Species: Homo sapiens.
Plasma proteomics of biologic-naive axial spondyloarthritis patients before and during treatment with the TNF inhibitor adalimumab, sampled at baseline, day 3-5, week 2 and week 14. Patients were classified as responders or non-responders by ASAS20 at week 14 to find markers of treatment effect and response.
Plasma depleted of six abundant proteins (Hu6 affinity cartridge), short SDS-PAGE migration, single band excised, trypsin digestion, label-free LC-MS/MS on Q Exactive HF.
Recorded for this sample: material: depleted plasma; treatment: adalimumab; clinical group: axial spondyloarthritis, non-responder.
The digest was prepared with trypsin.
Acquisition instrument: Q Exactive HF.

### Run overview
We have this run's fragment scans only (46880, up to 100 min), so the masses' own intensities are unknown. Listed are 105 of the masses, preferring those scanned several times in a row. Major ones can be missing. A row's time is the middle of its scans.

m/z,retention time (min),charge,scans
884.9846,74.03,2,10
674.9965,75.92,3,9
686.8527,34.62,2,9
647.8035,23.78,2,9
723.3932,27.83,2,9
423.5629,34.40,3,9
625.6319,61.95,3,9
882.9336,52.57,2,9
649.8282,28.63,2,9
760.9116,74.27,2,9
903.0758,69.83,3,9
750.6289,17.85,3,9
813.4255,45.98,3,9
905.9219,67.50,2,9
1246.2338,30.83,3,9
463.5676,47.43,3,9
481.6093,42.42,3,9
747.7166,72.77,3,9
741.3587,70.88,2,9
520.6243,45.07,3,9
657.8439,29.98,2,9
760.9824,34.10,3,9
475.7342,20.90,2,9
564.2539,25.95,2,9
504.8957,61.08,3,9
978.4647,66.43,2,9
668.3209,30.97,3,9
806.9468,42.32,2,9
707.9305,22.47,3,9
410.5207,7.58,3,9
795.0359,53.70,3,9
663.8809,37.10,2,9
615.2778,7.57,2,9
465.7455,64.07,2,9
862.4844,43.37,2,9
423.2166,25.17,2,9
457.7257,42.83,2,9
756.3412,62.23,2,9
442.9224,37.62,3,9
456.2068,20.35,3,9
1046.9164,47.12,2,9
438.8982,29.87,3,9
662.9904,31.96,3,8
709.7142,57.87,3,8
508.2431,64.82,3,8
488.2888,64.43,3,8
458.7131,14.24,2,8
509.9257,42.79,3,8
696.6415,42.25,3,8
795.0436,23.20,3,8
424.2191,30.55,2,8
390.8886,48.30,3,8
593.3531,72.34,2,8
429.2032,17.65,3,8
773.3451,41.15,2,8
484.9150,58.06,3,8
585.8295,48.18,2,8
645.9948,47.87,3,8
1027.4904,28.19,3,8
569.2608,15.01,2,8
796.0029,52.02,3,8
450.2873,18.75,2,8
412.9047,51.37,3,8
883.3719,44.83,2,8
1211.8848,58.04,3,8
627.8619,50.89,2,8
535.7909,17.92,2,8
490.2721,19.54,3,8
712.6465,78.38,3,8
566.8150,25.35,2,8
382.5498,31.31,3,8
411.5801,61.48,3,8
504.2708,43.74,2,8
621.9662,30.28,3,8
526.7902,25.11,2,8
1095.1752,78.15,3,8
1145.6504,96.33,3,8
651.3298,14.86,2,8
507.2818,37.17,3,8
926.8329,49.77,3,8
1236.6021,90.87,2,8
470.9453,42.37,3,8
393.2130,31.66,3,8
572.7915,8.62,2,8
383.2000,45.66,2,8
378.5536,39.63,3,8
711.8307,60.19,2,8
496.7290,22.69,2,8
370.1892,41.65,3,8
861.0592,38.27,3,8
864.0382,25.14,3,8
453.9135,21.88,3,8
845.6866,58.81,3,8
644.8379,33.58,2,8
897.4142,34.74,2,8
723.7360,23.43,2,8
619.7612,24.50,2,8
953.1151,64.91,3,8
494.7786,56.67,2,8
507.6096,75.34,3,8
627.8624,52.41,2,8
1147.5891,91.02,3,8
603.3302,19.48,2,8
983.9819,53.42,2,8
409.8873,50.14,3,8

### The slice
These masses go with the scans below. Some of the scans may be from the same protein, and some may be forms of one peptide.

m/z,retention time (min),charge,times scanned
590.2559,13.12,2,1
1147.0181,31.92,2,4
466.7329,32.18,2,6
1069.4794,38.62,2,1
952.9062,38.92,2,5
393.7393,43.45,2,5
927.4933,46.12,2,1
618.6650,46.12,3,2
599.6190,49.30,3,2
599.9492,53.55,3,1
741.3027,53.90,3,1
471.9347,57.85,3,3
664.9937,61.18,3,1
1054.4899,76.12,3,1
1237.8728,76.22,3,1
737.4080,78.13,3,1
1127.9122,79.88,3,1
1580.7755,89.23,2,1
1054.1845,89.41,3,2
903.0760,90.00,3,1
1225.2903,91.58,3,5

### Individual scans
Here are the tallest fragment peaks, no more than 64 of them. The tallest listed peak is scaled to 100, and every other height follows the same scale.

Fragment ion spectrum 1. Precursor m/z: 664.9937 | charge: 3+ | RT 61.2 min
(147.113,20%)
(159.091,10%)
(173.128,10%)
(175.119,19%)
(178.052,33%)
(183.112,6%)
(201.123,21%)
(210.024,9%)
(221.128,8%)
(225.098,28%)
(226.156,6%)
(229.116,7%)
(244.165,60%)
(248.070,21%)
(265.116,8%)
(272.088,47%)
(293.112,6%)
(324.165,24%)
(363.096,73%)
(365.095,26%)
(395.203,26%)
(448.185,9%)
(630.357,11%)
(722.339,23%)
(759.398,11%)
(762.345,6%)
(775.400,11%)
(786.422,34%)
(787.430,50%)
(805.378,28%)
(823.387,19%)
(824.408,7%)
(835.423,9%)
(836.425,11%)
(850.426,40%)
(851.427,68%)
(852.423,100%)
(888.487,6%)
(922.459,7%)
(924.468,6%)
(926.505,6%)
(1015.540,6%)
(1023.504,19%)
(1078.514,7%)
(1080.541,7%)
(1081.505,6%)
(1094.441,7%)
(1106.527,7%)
Matched peaks:
y1 +K 147.11
y2 +P 244.17
y5 +WTV 630.36
y6 +E 759.40
y7 +Y 922.46
y8 +T 1023.50
y14^2 835.42
b2 +SH 225.10
b3 +V 324.17
b4 +A 395.20
b7 +PTE 722.34
b8 +T 823.39
y2-H2O 226.16
b8-H2O 805.38
imm W 159.09
Potential peptides:
1) SHVAPTETFTYEWTVPK - 0.99
From: Ceruloplasmin (CP, P00450)

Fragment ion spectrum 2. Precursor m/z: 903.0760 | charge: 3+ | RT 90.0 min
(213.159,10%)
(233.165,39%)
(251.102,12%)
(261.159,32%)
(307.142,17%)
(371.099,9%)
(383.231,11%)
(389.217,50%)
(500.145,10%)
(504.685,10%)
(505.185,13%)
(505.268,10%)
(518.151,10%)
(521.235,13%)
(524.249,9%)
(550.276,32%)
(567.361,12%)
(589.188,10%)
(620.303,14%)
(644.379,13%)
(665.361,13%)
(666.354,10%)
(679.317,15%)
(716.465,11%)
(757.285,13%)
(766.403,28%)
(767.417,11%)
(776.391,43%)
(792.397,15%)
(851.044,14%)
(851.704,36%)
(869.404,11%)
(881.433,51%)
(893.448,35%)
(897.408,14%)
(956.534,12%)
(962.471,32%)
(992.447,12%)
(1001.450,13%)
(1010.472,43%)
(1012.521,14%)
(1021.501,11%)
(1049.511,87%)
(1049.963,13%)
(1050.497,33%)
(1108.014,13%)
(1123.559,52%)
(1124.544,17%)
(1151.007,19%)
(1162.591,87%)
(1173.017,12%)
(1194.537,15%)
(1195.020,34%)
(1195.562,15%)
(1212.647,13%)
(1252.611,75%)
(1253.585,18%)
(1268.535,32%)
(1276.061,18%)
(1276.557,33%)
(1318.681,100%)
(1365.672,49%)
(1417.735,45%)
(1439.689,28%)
Matched peaks:
y4 550.28
y5 +E 679.32
y6 +L 792.40
y7 +T 893.45
y8 +Q 1021.50
y12 1439.69
y19^2 1151.01
y20^2 +S 1194.54
y21^2 +Y 1276.06
y21^3 851.04
prec-NH3^3 897.41
y21^2 M+1 1276.56
Potential peptides:
1) GVYSSDVFDIFPGTYQTLEMFPR and a potassium ion in place of a proton (+37.956 Da), position not fixed by the fragments - 0.40
2) none of these - 0.60
From: Ceruloplasmin (CP, P00450), if the peptide is right

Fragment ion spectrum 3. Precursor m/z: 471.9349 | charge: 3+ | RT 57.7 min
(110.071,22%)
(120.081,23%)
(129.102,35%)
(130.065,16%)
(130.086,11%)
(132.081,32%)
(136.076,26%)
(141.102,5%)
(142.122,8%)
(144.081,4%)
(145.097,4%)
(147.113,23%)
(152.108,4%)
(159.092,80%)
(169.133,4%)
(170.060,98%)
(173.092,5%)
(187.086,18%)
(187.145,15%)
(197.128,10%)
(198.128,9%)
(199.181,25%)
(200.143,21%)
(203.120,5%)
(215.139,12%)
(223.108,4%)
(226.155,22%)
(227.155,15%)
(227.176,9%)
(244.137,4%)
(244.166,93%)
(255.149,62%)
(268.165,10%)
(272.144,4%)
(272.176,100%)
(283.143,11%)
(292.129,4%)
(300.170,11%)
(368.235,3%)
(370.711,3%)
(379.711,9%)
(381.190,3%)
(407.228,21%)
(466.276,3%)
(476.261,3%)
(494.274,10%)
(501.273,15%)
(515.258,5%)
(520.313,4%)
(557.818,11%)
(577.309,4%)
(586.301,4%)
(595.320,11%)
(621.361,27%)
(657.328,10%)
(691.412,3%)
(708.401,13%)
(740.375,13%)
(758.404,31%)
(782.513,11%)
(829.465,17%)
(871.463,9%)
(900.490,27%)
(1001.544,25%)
Matched peaks:
y1 +K 147.11
y2 +P 244.17
y3 +Y 407.23
y4 +L 520.31
y5 +T 621.36
y6^2 +H 379.71
y7 +A 829.47
y8 +A 900.49
y9 +T 1001.54
y9^2 501.27
y10^2 +L 557.82
b2 +WI 300.17
y1-H2O 129.10
y1-NH3 130.09
y2-H2O 226.16
y6-H2O^2 370.71
a2 272.18
internal TA-CO 145.10
internal TA 173.09
internal LT-CO 187.15
internal LT-H2O 197.13
internal IL-CO 199.18
internal LT 215.14
internal IL 227.18
internal TAAH 381.19
internal HTLY 515.26
imm H 110.07
imm Y 136.08
imm W 159.09
Potential peptides:
1) WILTAAHTLYPK - 0.80
2) WILTAAHTIYPK - 0.20
From: Complement C1r subcomponent (C1R, P00736) (or a close relative)

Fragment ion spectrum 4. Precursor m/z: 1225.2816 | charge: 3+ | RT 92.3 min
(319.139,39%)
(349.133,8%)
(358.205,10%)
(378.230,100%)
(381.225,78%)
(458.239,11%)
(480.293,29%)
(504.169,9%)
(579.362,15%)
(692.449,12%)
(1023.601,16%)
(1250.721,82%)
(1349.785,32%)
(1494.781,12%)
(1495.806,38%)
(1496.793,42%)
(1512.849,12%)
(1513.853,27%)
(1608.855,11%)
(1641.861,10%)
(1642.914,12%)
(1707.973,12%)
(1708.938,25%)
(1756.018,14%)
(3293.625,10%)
Matched peaks:
y3 +PHK 381.23
y4 +V 480.29
y5 +V 579.36
y6 +I 692.45
y9 +SML 1023.60
y12 +GGI 1250.72
y13 +V 1349.79
y14 +Y 1512.85
b3 +GNF 319.14
y14-NH3 1495.81
y14 M+1 1513.85
Potential peptides:
1) GNFLAAN(deam)DQELDC(cam)DILQLEYVGGISMLIVVPHK at M+1 - 0.70
2) GNFLAANDQ(deam)ELDC(cam)DILQLEYVGGISMLIVVPHK at M+1 - 0.15
3) none of these - 0.15
From: Heparin cofactor 2 (SERPIND1, P05546)

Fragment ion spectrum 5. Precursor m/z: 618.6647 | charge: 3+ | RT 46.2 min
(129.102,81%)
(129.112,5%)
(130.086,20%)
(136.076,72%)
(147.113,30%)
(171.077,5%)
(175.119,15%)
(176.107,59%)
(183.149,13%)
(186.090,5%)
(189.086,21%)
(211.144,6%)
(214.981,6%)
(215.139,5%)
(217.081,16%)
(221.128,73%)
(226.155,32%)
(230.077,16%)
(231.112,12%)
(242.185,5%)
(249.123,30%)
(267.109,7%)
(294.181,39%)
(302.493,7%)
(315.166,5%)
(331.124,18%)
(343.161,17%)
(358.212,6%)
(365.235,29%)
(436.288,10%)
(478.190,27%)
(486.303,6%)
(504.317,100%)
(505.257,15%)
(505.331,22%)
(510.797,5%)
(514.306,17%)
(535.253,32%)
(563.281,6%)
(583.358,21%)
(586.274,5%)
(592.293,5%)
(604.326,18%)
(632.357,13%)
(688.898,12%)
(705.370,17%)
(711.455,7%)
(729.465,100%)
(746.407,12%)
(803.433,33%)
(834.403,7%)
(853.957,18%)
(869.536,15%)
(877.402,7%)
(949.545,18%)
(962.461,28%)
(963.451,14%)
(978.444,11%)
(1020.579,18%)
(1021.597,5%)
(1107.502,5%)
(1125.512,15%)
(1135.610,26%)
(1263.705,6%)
Matched peaks:
y1 +K 147.11
y2 +F 294.18
y4 +PI 504.32
y6 +PK 729.47
y6^2 365.24
y8 +GY 949.55
y9 +A 1020.58
y9^2 510.80
y10 +D 1135.61
y11 +K 1263.71
y11^2 632.36
y12^2 +I 688.90
y13^2 +D 746.41
y14^2 +N 803.43
y15^2 +T 853.96
b2 +FT 249.12
b4 +ND 478.19
b7 +IKD 834.40
b9 +AG 962.46
b10 +Y 1125.51
y1-H2O 129.10
y1-NH3 130.09
y4-H2O 486.30
b2-H2O 231.11
b10-H2O 1107.50
a2 221.13
internal PI-CO 183.15
internal PI 211.14
internal PK 226.16
internal ND 230.08
internal IK 242.19
internal KDA 315.17
internal TND 331.12
internal NDI 343.16
internal PIF 358.21
internal PKPI 436.29
internal PKPIF 583.36
imm Y 136.08
Potential peptides:
1) FTNDIKDAGYPKPIFK - 0.99
From: Proteoglycan 4 (PRG4, Q92954)

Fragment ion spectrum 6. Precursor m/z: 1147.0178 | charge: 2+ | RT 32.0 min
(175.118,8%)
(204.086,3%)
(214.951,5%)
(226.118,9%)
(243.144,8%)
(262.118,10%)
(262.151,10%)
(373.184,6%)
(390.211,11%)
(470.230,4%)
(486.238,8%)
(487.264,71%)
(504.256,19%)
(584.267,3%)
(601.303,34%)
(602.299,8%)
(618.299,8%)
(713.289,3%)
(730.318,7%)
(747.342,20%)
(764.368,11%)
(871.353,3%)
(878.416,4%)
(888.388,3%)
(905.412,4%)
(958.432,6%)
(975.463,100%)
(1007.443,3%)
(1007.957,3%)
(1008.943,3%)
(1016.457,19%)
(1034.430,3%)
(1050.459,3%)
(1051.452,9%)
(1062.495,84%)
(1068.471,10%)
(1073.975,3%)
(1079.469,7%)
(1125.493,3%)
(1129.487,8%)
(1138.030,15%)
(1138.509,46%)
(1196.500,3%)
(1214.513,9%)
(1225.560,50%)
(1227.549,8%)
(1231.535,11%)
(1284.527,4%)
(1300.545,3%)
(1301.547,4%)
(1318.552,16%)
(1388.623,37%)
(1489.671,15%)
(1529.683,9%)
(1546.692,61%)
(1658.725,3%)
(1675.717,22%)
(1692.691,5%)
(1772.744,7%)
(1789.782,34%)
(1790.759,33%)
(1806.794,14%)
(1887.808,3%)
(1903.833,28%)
Matched peaks:
y1 +R 175.12
y2 +S 262.15
y4 +PQ 487.26
y5 +N 601.30
y6 +Y 764.37
y7 +N 878.42
y8 +P 975.46
y9 +S 1062.50
y10 +Y 1225.56
y11 +Y 1388.62
y12 +T 1489.67
y13 +G 1546.69
y14 +E 1675.72
y15 +N 1789.78
b2 +FN 262.12
b3 +K 390.21
b4 +N 504.26
b5 +N 618.30
b6 +E 747.34
b8 +GT 905.41
b9 +Y 1068.47
b10 +Y 1231.54
b11 +S 1318.55
b13 +PN 1529.68
b15 +YN 1806.79
b16 +P 1903.83
b17^2 +Q 1016.46
y4-NH3 470.23
y8-NH3 958.43
y14-NH3 1658.73
y15-NH3 1772.74
y17-NH3^2 1007.96
b3-NH3 373.18
b6-NH3 730.32
b8-NH3 888.39
b9-H2O 1050.46
b9-NH3 1051.45
b10-NH3 1214.51
b11-H2O 1300.55
b11-NH3 1301.55
b17-H2O^2 1007.44
prec-NH3^2 1138.51
internal PQ 226.12
internal NK 243.14
Potential peptides:
1) FNKNNEGTYYSPNYNPQSR - 0.99
From: Ceruloplasmin (CP, P00450)

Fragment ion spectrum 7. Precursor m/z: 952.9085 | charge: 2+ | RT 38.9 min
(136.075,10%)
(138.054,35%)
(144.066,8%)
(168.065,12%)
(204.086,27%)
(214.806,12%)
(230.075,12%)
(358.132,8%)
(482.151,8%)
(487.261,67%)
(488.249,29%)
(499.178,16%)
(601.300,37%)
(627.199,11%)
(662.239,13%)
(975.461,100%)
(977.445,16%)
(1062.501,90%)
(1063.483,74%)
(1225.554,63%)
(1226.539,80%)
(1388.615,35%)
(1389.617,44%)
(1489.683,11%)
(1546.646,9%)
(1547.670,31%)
Matched peaks:
y4 487.26
y5 +N 601.30
y8 +PNY 975.46
y9 +S 1062.50
y10 +Y 1225.55
y11 +Y 1388.62
y12 +T 1489.68
b2 +N(deam)N 230.08
b5-H2O 499.18
b6-H2O 662.24
imm Y 136.08
y11 M+1 1389.62
Potential peptides:
1) N(deam)NEGTYYSPNYNPQSR - 0.25
2) NN(deam)EGTYYSPNYNPQSR - 0.15
3) none of these - 0.60
From: Ceruloplasmin (CP, P00450), if the peptide is right

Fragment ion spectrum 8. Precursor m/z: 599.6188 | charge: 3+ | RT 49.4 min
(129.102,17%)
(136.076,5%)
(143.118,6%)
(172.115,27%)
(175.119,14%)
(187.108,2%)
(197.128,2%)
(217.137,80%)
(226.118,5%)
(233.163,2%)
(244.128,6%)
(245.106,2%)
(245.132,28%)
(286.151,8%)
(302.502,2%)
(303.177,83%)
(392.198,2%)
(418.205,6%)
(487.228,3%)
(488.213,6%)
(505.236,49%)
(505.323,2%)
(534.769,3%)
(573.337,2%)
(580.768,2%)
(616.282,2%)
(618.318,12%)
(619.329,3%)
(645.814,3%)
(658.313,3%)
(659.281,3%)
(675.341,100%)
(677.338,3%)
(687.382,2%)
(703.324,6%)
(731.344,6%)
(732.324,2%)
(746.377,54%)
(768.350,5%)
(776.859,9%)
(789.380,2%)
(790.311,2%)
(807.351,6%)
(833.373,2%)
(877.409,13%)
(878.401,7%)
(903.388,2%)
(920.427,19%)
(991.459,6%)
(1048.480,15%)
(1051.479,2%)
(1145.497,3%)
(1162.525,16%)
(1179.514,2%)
Matched peaks:
y1 +R 175.12
y2 +Q 303.18
y3 +D 418.21
y4 +S 505.24
y5 +I 618.32
y6 +G 675.34
y7 +A 746.38
y8 +M 877.41
y9 +N 991.46
y10 +G 1048.48
y11 +N 1162.53
y12^2 +K 645.81
y13^2 +D 703.32
y14^2 +F 776.86
b2 +ML 245.13
b3 +F 392.20
b8 920.43
b11 +MAG 1179.51
y2-NH3 286.15
y4-H2O 487.23
y4-NH3 488.21
y6-NH3 658.31
y11-NH3 1145.50
y14-NH3^2 768.35
b6-H2O 731.34
a2 217.14
internal DK 244.13
Potential peptides:
1) MLFDKNGNMAGISDQR - 0.99
From: Heparin cofactor 2 (SERPIND1, P05546)

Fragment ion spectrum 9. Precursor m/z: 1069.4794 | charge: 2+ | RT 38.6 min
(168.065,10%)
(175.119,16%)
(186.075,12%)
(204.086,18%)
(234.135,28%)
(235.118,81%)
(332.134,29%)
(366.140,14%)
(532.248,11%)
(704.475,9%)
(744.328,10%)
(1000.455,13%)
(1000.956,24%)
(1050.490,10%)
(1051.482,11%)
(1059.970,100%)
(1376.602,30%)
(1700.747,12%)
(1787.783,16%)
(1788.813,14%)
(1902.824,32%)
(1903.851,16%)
Matched peaks: nothing assigned
Potential peptides: none found

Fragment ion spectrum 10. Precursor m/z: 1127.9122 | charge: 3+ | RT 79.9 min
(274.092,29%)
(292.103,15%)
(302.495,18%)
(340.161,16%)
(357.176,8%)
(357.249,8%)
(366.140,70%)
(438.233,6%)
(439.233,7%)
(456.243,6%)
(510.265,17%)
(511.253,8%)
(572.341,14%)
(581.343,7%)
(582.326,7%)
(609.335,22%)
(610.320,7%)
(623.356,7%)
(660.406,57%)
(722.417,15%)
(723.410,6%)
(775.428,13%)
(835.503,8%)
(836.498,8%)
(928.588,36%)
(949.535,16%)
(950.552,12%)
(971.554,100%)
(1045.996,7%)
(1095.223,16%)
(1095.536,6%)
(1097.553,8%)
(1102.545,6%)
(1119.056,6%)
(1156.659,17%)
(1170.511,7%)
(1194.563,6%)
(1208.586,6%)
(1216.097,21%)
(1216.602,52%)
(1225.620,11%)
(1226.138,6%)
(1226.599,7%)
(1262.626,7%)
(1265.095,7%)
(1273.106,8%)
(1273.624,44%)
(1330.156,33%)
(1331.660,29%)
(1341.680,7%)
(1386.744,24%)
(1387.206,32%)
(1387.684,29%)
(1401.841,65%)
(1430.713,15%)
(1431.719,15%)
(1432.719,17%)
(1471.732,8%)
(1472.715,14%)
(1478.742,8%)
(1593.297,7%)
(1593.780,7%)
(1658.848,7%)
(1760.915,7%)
Matched peaks:
y6 660.41
y7 +D 775.43
y9 +PV 971.55
y11 +GK 1156.66
y13 +C(cam)N(deam) 1431.72
y15 +NI 1658.85
y19^2 1046.00
y20^2 +L 1102.55
y22^2 +PM 1216.60
y23^2 +N 1273.62
y24^2 +I 1330.16
y27^2 +GII 1471.73
b4 439.23
b6 +GI 609.34
b7 +I 722.42
b8 +I 835.50
b9 +N 949.54
y23-NH3^2 1265.10
a6 581.34
internal PNQ 340.16
internal PNQGI 510.27
y13 M+1 1432.72
Potential peptides:
1) VPNQGIIINPMLSDETNIC(cam)N(deam)GKPVDGLTTLR at M+1 - 0.90
From: Proteoglycan 4 (PRG4, Q92954)

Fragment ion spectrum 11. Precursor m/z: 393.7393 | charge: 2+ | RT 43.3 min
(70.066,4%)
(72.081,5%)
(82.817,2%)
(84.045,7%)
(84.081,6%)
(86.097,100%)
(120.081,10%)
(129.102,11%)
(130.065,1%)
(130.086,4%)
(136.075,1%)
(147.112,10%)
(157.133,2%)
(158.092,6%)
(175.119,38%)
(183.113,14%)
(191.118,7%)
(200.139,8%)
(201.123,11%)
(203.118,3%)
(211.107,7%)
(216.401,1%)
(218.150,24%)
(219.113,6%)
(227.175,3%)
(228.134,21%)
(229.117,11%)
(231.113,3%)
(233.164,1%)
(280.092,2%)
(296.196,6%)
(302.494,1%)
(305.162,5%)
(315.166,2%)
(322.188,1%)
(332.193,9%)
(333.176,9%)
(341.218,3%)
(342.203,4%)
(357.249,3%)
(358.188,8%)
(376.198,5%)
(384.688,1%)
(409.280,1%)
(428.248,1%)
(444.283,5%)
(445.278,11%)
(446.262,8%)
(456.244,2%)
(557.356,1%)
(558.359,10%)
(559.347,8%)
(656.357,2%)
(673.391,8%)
Matched peaks:
y1 +K 147.11
y2 +A 218.15
y3 +N(deam) 333.18
y4 +L 446.26
y5 +I 559.35
y6 +N 673.39
b2 +LN 228.13
b3 +I 341.22
y1-H2O 129.10
y1-NH3 130.09
y2-NH3 201.12
y3-H2O 315.17
y4-H2O 428.25
y6-NH3 656.36
b2-NH3 211.11
a2 200.14
internal IL 227.18
internal LN(deam) 229.12
internal ILN(deam) 342.20
internal NILN(deam) 456.24
imm K-NH3 84.08
imm L/I 86.10
Potential peptides:
1) LNILN(deam)AK - 0.90
From: Heparin cofactor 2 (SERPIND1, P05546)

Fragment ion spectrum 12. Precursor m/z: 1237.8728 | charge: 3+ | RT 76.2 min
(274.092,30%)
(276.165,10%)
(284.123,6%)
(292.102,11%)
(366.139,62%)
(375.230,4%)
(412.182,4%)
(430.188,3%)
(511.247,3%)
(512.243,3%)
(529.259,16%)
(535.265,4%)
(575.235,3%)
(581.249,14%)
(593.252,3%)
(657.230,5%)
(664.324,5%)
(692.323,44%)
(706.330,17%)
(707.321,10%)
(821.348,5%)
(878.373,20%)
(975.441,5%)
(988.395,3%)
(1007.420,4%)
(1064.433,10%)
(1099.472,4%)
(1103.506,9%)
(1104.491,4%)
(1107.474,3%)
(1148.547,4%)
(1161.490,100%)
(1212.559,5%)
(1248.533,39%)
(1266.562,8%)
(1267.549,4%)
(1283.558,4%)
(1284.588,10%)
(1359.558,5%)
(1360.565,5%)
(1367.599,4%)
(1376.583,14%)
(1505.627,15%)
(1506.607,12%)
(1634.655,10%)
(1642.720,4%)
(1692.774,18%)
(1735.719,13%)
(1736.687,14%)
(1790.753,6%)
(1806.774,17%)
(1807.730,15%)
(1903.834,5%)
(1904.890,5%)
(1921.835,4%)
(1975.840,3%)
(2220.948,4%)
Matched peaks:
y2 +TR 276.17
y3 +V 375.23
y4 +C(cam) 535.27
y6 +GN 706.33
y7 +D 821.35
y8 +G 878.37
y9 +E 1007.42
y10 +G 1064.43
y11 +P 1161.49
y11^2 581.25
y12 +S 1248.53
y13 +Q 1376.58
y14 +E 1505.63
y15 +E 1634.66
y16 +T 1735.72
y17 +A 1806.77
b4 430.19
b5 +V 529.26
b6 +Y 692.32
b9 +PGE 975.44
b10 +Q(deam) 1104.49
b11 +Y 1267.55
b16 1904.89
b19^2 +ATE 1103.51
y13-NH3 1359.56
b4-H2O 412.18
b5-H2O 511.25
b5-NH3 512.24
b22-H2O^2 1266.56
a6 664.32
internal PGE 284.12
y13-NH3 M+1 1360.57
Potential peptides:
1) ADDKVYPGEQ(deam)YTYM(ox)LLATEEQSPGEGDGNC(cam)VTR at M+1 - 0.75
2) ADDKVYPGEQYTYM(ox)LLATEEQ(deam)SPGEGDGNC(cam)VTR at M+1 - 0.15
From: Ceruloplasmin (CP, P00450)

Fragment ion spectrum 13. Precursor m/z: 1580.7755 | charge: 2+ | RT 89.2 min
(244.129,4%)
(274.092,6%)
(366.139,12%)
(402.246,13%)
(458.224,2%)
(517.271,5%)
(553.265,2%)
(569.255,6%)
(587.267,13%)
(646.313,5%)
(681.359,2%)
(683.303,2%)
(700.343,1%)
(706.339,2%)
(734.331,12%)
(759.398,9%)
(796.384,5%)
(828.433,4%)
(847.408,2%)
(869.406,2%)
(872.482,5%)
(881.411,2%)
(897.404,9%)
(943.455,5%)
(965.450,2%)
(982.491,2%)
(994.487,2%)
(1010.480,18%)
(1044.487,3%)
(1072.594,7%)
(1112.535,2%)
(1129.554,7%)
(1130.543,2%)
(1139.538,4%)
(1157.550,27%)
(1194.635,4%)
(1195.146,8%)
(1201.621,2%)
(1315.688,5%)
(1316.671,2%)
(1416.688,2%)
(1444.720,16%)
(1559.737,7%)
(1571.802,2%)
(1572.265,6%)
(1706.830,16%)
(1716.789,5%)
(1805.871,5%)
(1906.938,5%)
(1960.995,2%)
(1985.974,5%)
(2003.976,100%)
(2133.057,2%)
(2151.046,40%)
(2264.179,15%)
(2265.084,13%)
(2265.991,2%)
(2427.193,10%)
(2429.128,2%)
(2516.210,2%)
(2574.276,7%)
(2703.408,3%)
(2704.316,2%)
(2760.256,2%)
Matched peaks:
y3 +NIR 402.25
y4 +D 517.27
y5 +E 646.31
y6 +L 759.40
y7 +L 872.48
y9 +SL 1072.59
y10 +E 1201.62
y11 +N 1315.69
y12 +E 1444.72
y13 +D 1559.74
y14 +F 1706.83
y15 +V 1805.87
y16 +T 1906.94
y17 +P 2003.98
y18 +F 2151.05
y19 +L 2264.18
y20 +Y 2427.19
y21 +F 2574.28
b4 458.22
b5 +E 587.27
b6 +F 734.33
b7 +Y 897.40
b8 +L 1010.48
b9 +F 1157.55
b14 1716.79
y17-H2O 1985.97
y18-H2O 2133.06
b5-H2O 569.26
b9-H2O 1139.54
a6 706.34
a7 869.41
a8 982.49
a9 1129.55
prec-NH3^2 1572.27
internal DK 244.13
internal EFYL 553.27
Potential peptides:
1) DVDKEFYLFPTVFDENESLLLEDNIR - 0.99
From: Ceruloplasmin (CP, P00450)

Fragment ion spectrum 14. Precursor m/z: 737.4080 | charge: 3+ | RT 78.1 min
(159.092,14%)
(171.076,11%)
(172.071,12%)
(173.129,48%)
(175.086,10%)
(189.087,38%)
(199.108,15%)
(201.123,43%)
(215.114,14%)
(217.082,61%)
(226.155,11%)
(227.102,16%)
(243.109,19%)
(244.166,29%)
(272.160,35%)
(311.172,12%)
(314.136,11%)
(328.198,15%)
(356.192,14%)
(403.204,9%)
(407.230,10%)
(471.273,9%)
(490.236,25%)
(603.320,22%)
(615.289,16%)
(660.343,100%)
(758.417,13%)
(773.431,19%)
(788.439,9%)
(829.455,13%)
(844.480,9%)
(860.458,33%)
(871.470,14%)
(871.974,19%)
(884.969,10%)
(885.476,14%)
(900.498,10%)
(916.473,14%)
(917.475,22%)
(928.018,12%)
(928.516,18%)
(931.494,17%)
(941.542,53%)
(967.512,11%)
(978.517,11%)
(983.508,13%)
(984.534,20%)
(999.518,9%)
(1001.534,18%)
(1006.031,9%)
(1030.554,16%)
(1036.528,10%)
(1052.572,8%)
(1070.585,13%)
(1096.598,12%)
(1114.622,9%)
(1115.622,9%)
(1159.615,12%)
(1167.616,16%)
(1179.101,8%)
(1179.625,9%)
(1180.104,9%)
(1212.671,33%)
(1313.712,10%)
Matched peaks:
y2 +PK 244.17
y3 +Y 407.23
y6 +HTL 758.42
y7 +A 829.46
y8 +A 900.50
y9 +T 1001.53
y10 +L 1114.62
y15^2 871.47
y16^2 +L 928.02
b3 +GGG 172.07
b4 +A 243.11
b5 +L 356.19
b10 983.51
b11 +I 1096.60
y2-H2O 226.16
a4 215.11
a5 328.20
imm W 159.09
y15^2 M+1 871.97
y16^2 M+1 928.52
y10 M+1 1115.62
Potential peptides:
1) GGGALLGDRWILTAAHTLYPK - 0.80
2) GGGALLGDRWILTAAHTIYPK - 0.20
From: Complement C1r subcomponent (C1R, P00736) (or a close relative)

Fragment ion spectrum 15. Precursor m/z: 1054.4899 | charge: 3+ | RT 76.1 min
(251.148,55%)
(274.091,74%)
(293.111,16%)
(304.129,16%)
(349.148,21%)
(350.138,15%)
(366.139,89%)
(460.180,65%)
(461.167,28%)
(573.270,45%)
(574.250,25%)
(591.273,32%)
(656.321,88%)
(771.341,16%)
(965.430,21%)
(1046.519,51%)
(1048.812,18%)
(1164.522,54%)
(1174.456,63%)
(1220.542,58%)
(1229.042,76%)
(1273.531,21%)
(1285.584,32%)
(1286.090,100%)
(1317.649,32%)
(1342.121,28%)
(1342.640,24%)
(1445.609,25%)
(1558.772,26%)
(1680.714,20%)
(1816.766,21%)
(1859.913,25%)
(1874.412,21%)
Matched peaks:
y5 656.32
y6 +D 771.34
y9 +C(cam)QD 1174.46
y10 +V 1273.53
y12 +TA 1445.61
y15 +HSF 1816.77
y16^2 +L 965.43
y20^2 1164.52
y21^2 +E 1229.04
y22^2 +I 1285.58
y23^2 +L 1342.12
b3 +QGY 349.15
b5 +Q(deam)L 591.27
b4-H2O 460.18
b4-NH3 461.17
b5-NH3 574.25
internal LH 251.15
internal YQ(deam) 293.11
y22^2 M+1 1286.09
Potential peptides:
1) QGYQ(deam)LIEGNQVLHSFTAVC(cam)QDDGTWHR at M+1 - 0.55
2) Q(deam)GYQLIEGNQVLHSFTAVC(cam)QDDGTWHR at M+1 - 0.35
From: Complement C1r subcomponent (C1R, P00736)

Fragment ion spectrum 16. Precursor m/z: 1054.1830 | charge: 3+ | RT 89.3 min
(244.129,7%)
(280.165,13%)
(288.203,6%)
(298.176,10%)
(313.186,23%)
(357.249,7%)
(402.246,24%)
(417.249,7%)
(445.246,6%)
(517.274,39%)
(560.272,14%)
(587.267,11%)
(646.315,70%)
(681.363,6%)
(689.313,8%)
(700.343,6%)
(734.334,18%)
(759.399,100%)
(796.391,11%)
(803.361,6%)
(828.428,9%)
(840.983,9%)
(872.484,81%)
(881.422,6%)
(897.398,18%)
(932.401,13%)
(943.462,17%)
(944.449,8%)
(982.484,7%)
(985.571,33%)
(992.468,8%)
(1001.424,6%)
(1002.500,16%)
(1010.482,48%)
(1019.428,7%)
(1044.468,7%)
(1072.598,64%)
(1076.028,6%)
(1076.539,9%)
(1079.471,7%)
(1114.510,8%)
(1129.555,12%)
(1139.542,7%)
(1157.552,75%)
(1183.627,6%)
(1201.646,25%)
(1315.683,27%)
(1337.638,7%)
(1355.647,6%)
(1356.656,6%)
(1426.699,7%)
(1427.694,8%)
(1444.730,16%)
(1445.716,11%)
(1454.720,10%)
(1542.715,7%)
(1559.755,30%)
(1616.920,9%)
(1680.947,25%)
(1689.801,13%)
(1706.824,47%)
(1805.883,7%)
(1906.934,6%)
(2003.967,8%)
The same neutral mass as scan 13, in a different charge state and at about the same time. Recurring here: that scan's y9, y10, y11, y12, y13, y14, y15 and y16.
Matched peaks:
y2 +IR 288.20
y3 +N 402.25
y4 +D 517.27
y5 +E 646.32
y6 +L 759.40
y7 +L 872.48
y8 +L 985.57
y9 +S 1072.60
y10 +E 1201.65
y11 +N 1315.68
y12 +E 1444.73
y13 +D 1559.76
y14 +F 1706.82
y15 +V 1805.88
y16 +T 1906.93
y17^2 +P 1002.50
y18^2 +F 1076.03
b5 587.27
b6 +F 734.33
b7 +Y 897.40
b8 +L 1010.48
b9 +F 1157.55
b11 +PT 1355.65
b12 +V 1454.72
y10-H2O 1183.63
y12-NH3 1427.69
y13-NH3 1542.72
y14-NH3 1689.80
b8-H2O 992.47
b9-H2O 1139.54
b11-H2O 1337.64
a8 982.48
a9 1129.56
internal DK 244.13
internal PTV-H2O 280.17
internal PTV 298.18
internal FPTV 445.25
internal PTVFD 560.27
internal PTVFDE 689.31
b11 M+1 1356.66
Potential peptides:
1) DVDKEFYLFPTVFDENESLLLEDNIR - 0.99
From: Ceruloplasmin (CP, P00450)

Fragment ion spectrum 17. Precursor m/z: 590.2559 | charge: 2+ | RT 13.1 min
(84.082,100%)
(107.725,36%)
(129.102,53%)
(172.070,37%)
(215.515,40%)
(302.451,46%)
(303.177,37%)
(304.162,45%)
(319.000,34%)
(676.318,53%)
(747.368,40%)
Matched peaks:
y2 +Q(deam)R 304.16
y6 676.32
y7 +A 747.37
b2 +NG 172.07
Potential peptides:
1) NGNM(ox)AGISDQ(deam)R - 0.80
2) none of these - 0.20
From: Heparin cofactor 2 (SERPIND1, P05546), if the peptide is right

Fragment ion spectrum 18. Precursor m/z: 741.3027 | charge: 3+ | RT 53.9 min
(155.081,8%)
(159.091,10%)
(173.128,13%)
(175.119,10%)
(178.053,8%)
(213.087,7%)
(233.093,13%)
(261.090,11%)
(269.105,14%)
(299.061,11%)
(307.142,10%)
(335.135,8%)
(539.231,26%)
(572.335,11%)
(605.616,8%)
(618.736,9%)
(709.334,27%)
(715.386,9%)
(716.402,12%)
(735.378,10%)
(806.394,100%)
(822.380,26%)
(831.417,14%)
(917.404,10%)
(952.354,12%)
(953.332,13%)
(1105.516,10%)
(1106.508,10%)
Matched peaks:
y2 +C(cam)K 307.14
y4 +TM 539.23
y6 +GL 709.33
y7 +P 806.39
y10 +GNQ 1105.52
b2 +MH 269.11
b8 953.33
internal PG 155.08
internal TM 233.09
internal YGN 335.14
Potential peptides:
1) MHSM(ox)N(deam)GFMYGNQPGLTMC(cam)K at M+1 - 0.45
2) MHSM(ox)N(deam)GFMYGNQ(deam)PGLTMC(cam)K - 0.15
3) MHSM(ox)N(deam)GFMYGN(deam)QPGLTMC(cam)K - 0.15
4) MHSMN(deam)GFM(ox)YGN(deam)QPGLTMC(cam)K - 0.10
5) none of these - 0.15
From: Ceruloplasmin (CP, P00450)

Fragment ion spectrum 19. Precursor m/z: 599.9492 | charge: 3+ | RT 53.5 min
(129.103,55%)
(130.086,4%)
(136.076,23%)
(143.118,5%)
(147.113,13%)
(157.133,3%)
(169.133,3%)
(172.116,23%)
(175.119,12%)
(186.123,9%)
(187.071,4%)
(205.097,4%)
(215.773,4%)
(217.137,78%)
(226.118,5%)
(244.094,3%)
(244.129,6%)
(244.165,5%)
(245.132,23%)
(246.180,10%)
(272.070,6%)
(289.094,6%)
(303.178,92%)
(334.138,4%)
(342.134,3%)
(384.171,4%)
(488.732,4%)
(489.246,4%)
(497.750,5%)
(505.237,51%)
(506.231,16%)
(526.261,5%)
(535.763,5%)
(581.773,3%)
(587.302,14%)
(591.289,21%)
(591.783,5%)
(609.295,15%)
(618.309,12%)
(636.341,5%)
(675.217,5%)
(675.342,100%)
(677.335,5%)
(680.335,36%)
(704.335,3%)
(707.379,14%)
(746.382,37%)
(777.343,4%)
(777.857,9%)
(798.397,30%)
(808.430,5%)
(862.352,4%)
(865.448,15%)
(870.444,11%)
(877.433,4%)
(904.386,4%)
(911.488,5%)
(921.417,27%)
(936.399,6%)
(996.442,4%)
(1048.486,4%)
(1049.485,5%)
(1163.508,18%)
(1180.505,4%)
Against scan 8, this peptide measures about 0.99 Da heavier. Recurring here: that scan's b2, y1, y2, y4, y5, y6, y7 and y10. Shifted by that mass, divided by the ion's charge: that scan's b8 to 921.42, b11 to 1180.51, y11 to 1163.51, y14^2 to 777.34.
Matched peaks:
y1 +R 175.12
y2 +Q 303.18
y4 +SD 505.24
y5 +I 618.31
y6 +G 675.34
y7 +A 746.38
y8 +M 877.43
y10 +GN 1048.49
y11 +N(deam) 1163.51
y14^2 +FDK 777.34
b2 +ML 245.13
b8 921.42
b11 +MAG 1180.51
b8-NH3 904.39
a2 217.14
internal DQ 244.09
internal DK 244.13
Potential peptides:
1) MLFDKN(deam)GNMAGISDQR - 0.90
2) MLFDKNGN(deam)MAGISDQR - 0.05
From: Heparin cofactor 2 (SERPIND1, P05546)

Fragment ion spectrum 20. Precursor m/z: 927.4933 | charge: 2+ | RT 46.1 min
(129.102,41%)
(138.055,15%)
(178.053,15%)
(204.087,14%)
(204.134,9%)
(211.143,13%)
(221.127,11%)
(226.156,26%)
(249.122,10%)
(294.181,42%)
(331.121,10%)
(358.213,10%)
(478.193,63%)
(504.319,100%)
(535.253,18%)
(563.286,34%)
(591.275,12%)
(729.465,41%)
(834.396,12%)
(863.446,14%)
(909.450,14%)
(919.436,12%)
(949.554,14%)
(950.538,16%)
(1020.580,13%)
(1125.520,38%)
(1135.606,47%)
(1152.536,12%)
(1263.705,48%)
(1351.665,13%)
The same neutral mass as scan 5, in a different charge state and at about the same time. The peaks in common include that scan's b10, y2, y4, y6, y8, y9, y10 and y11.
Matched peaks:
y2 +FK 294.18
y4 +PI 504.32
y6 +PK 729.47
y8 +GY 949.55
y9 +A 1020.58
y10 +D 1135.61
y11 +K 1263.71
b2 +FT 249.12
b4 +ND 478.19
b5 +I 591.28
b7 +KD 834.40
b10 +AGY 1125.52
y1-H2O 129.10
a2 221.13
internal PI 211.14
internal PK 226.16
internal TND 331.12
internal PIF 358.21
Potential peptides:
1) FTNDIKDAGYPKPIFK - 0.99
From: Proteoglycan 4 (PRG4, Q92954)

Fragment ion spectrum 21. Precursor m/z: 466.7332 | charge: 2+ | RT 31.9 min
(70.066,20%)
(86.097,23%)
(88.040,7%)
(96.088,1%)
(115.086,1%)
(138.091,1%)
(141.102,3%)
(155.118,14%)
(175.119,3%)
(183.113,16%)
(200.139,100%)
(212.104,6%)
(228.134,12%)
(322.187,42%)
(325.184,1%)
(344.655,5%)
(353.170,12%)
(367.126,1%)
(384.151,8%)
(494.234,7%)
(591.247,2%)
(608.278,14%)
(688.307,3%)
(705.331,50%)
Matched peaks:
y1 +R 175.12
y2 +F 322.19
y4 +GD 494.23
y5 +N 608.28
y6 +P 705.33
y6^2 353.17
b2 +NL 228.13
b3 +P 325.18
y5-NH3 591.25
y6-NH3 688.31
y6-NH3^2 344.66
a2 200.14
internal PN 212.10
internal PNGD 384.15
imm P 70.07
imm L/I 86.10
imm D 88.04
Potential peptides:
1) NLPNGDFR - 0.99
From: Complement C1r subcomponent (C1R, P00736)

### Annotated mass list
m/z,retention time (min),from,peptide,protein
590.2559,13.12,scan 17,NGNM(ox)AGISDQ(deam)R (uncertain),"SERPIND1, if the peptide is right"
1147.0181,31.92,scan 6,FNKNNEGTYYSPNYNPQSR,CP
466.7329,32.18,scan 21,NLPNGDFR,C1R
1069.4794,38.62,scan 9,no label,-
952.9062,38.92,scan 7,N(deam)NEGTYYSPNYNPQSR (only a guess),"CP, if the peptide is right"
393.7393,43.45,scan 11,LNILN(deam)AK,SERPIND1
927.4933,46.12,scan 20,FTNDIKDAGYPKPIFK,PRG4
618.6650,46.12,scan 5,FTNDIKDAGYPKPIFK,PRG4
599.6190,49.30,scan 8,MLFDKNGNMAGISDQR,SERPIND1
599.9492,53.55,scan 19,MLFDKN(deam)GNMAGISDQR (site uncertain),SERPIND1
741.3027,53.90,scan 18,MHSM(ox)N(deam)GFMYGNQPGLTMC(cam)K at M+1 (modification uncertain),CP
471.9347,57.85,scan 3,WILTAAHTLYPK (I or L uncertain),C1R (or a close relative)
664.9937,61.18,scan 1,SHVAPTETFTYEWTVPK,CP
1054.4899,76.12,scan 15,QGYQ(deam)LIEGNQVLHSFTAVC(cam)QDDGTWHR at M+1 (uncertain),C1R
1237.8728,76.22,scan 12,ADDKVYPGEQ(deam)YTYM(ox)LLATEEQSPGEGDGNC(cam)VTR at M+1 (uncertain),CP
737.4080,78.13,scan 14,GGGALLGDRWILTAAHTLYPK (I or L uncertain),C1R (or a close relative)
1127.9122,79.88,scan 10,VPNQGIIINPMLSDETNIC(cam)N(deam)GKPVDGLTTLR at M+1,PRG4
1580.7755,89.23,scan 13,DVDKEFYLFPTVFDENESLLLEDNIR,CP
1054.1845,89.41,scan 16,DVDKEFYLFPTVFDENESLLLEDNIR,CP
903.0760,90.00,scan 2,GVYSSDVFDIFPGTYQTLEMFPR with a potassium ion in place of a proton (+37.956 Da) (unlocalised) (only a guess),"CP, if the peptide is right"
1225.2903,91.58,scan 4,GNFLAAN(deam)DQELDC(cam)DILQLEYVGGISMLIVVPHK at M+1 (uncertain),SERPIND1

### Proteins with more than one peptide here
- Scans 1, 6, 12, 13, 16 and 18: 5 peptides of Ceruloplasmin (CP, P00450). These scans cover residues 145-177, 482-500, 507-523, 573-598 and 620-638 of its 1065 residues. Scans 2 and 7 may belong here too.
- Scans 3, 14, 15 and 21: 4 peptides of Complement C1r subcomponent (C1R, P00736). These scans cover residues 340-366, 381-388 and 487-507 of its 705 residues. 2 of the peptides could also come from a close relative.
- Scans 4, 8, 11 and 19: 3 peptides of Heparin cofactor 2 (SERPIND1, P05546). These scans cover residues 126-132, 330-362 and 416-431 of its 499 residues. Scan 17 may belong here too.
- Scans 5, 10 and 20: 2 peptides of Proteoglycan 4 (PRG4, Q92954). These scans cover residues 1128-1158 and 1219-1234 of its 1404 residues.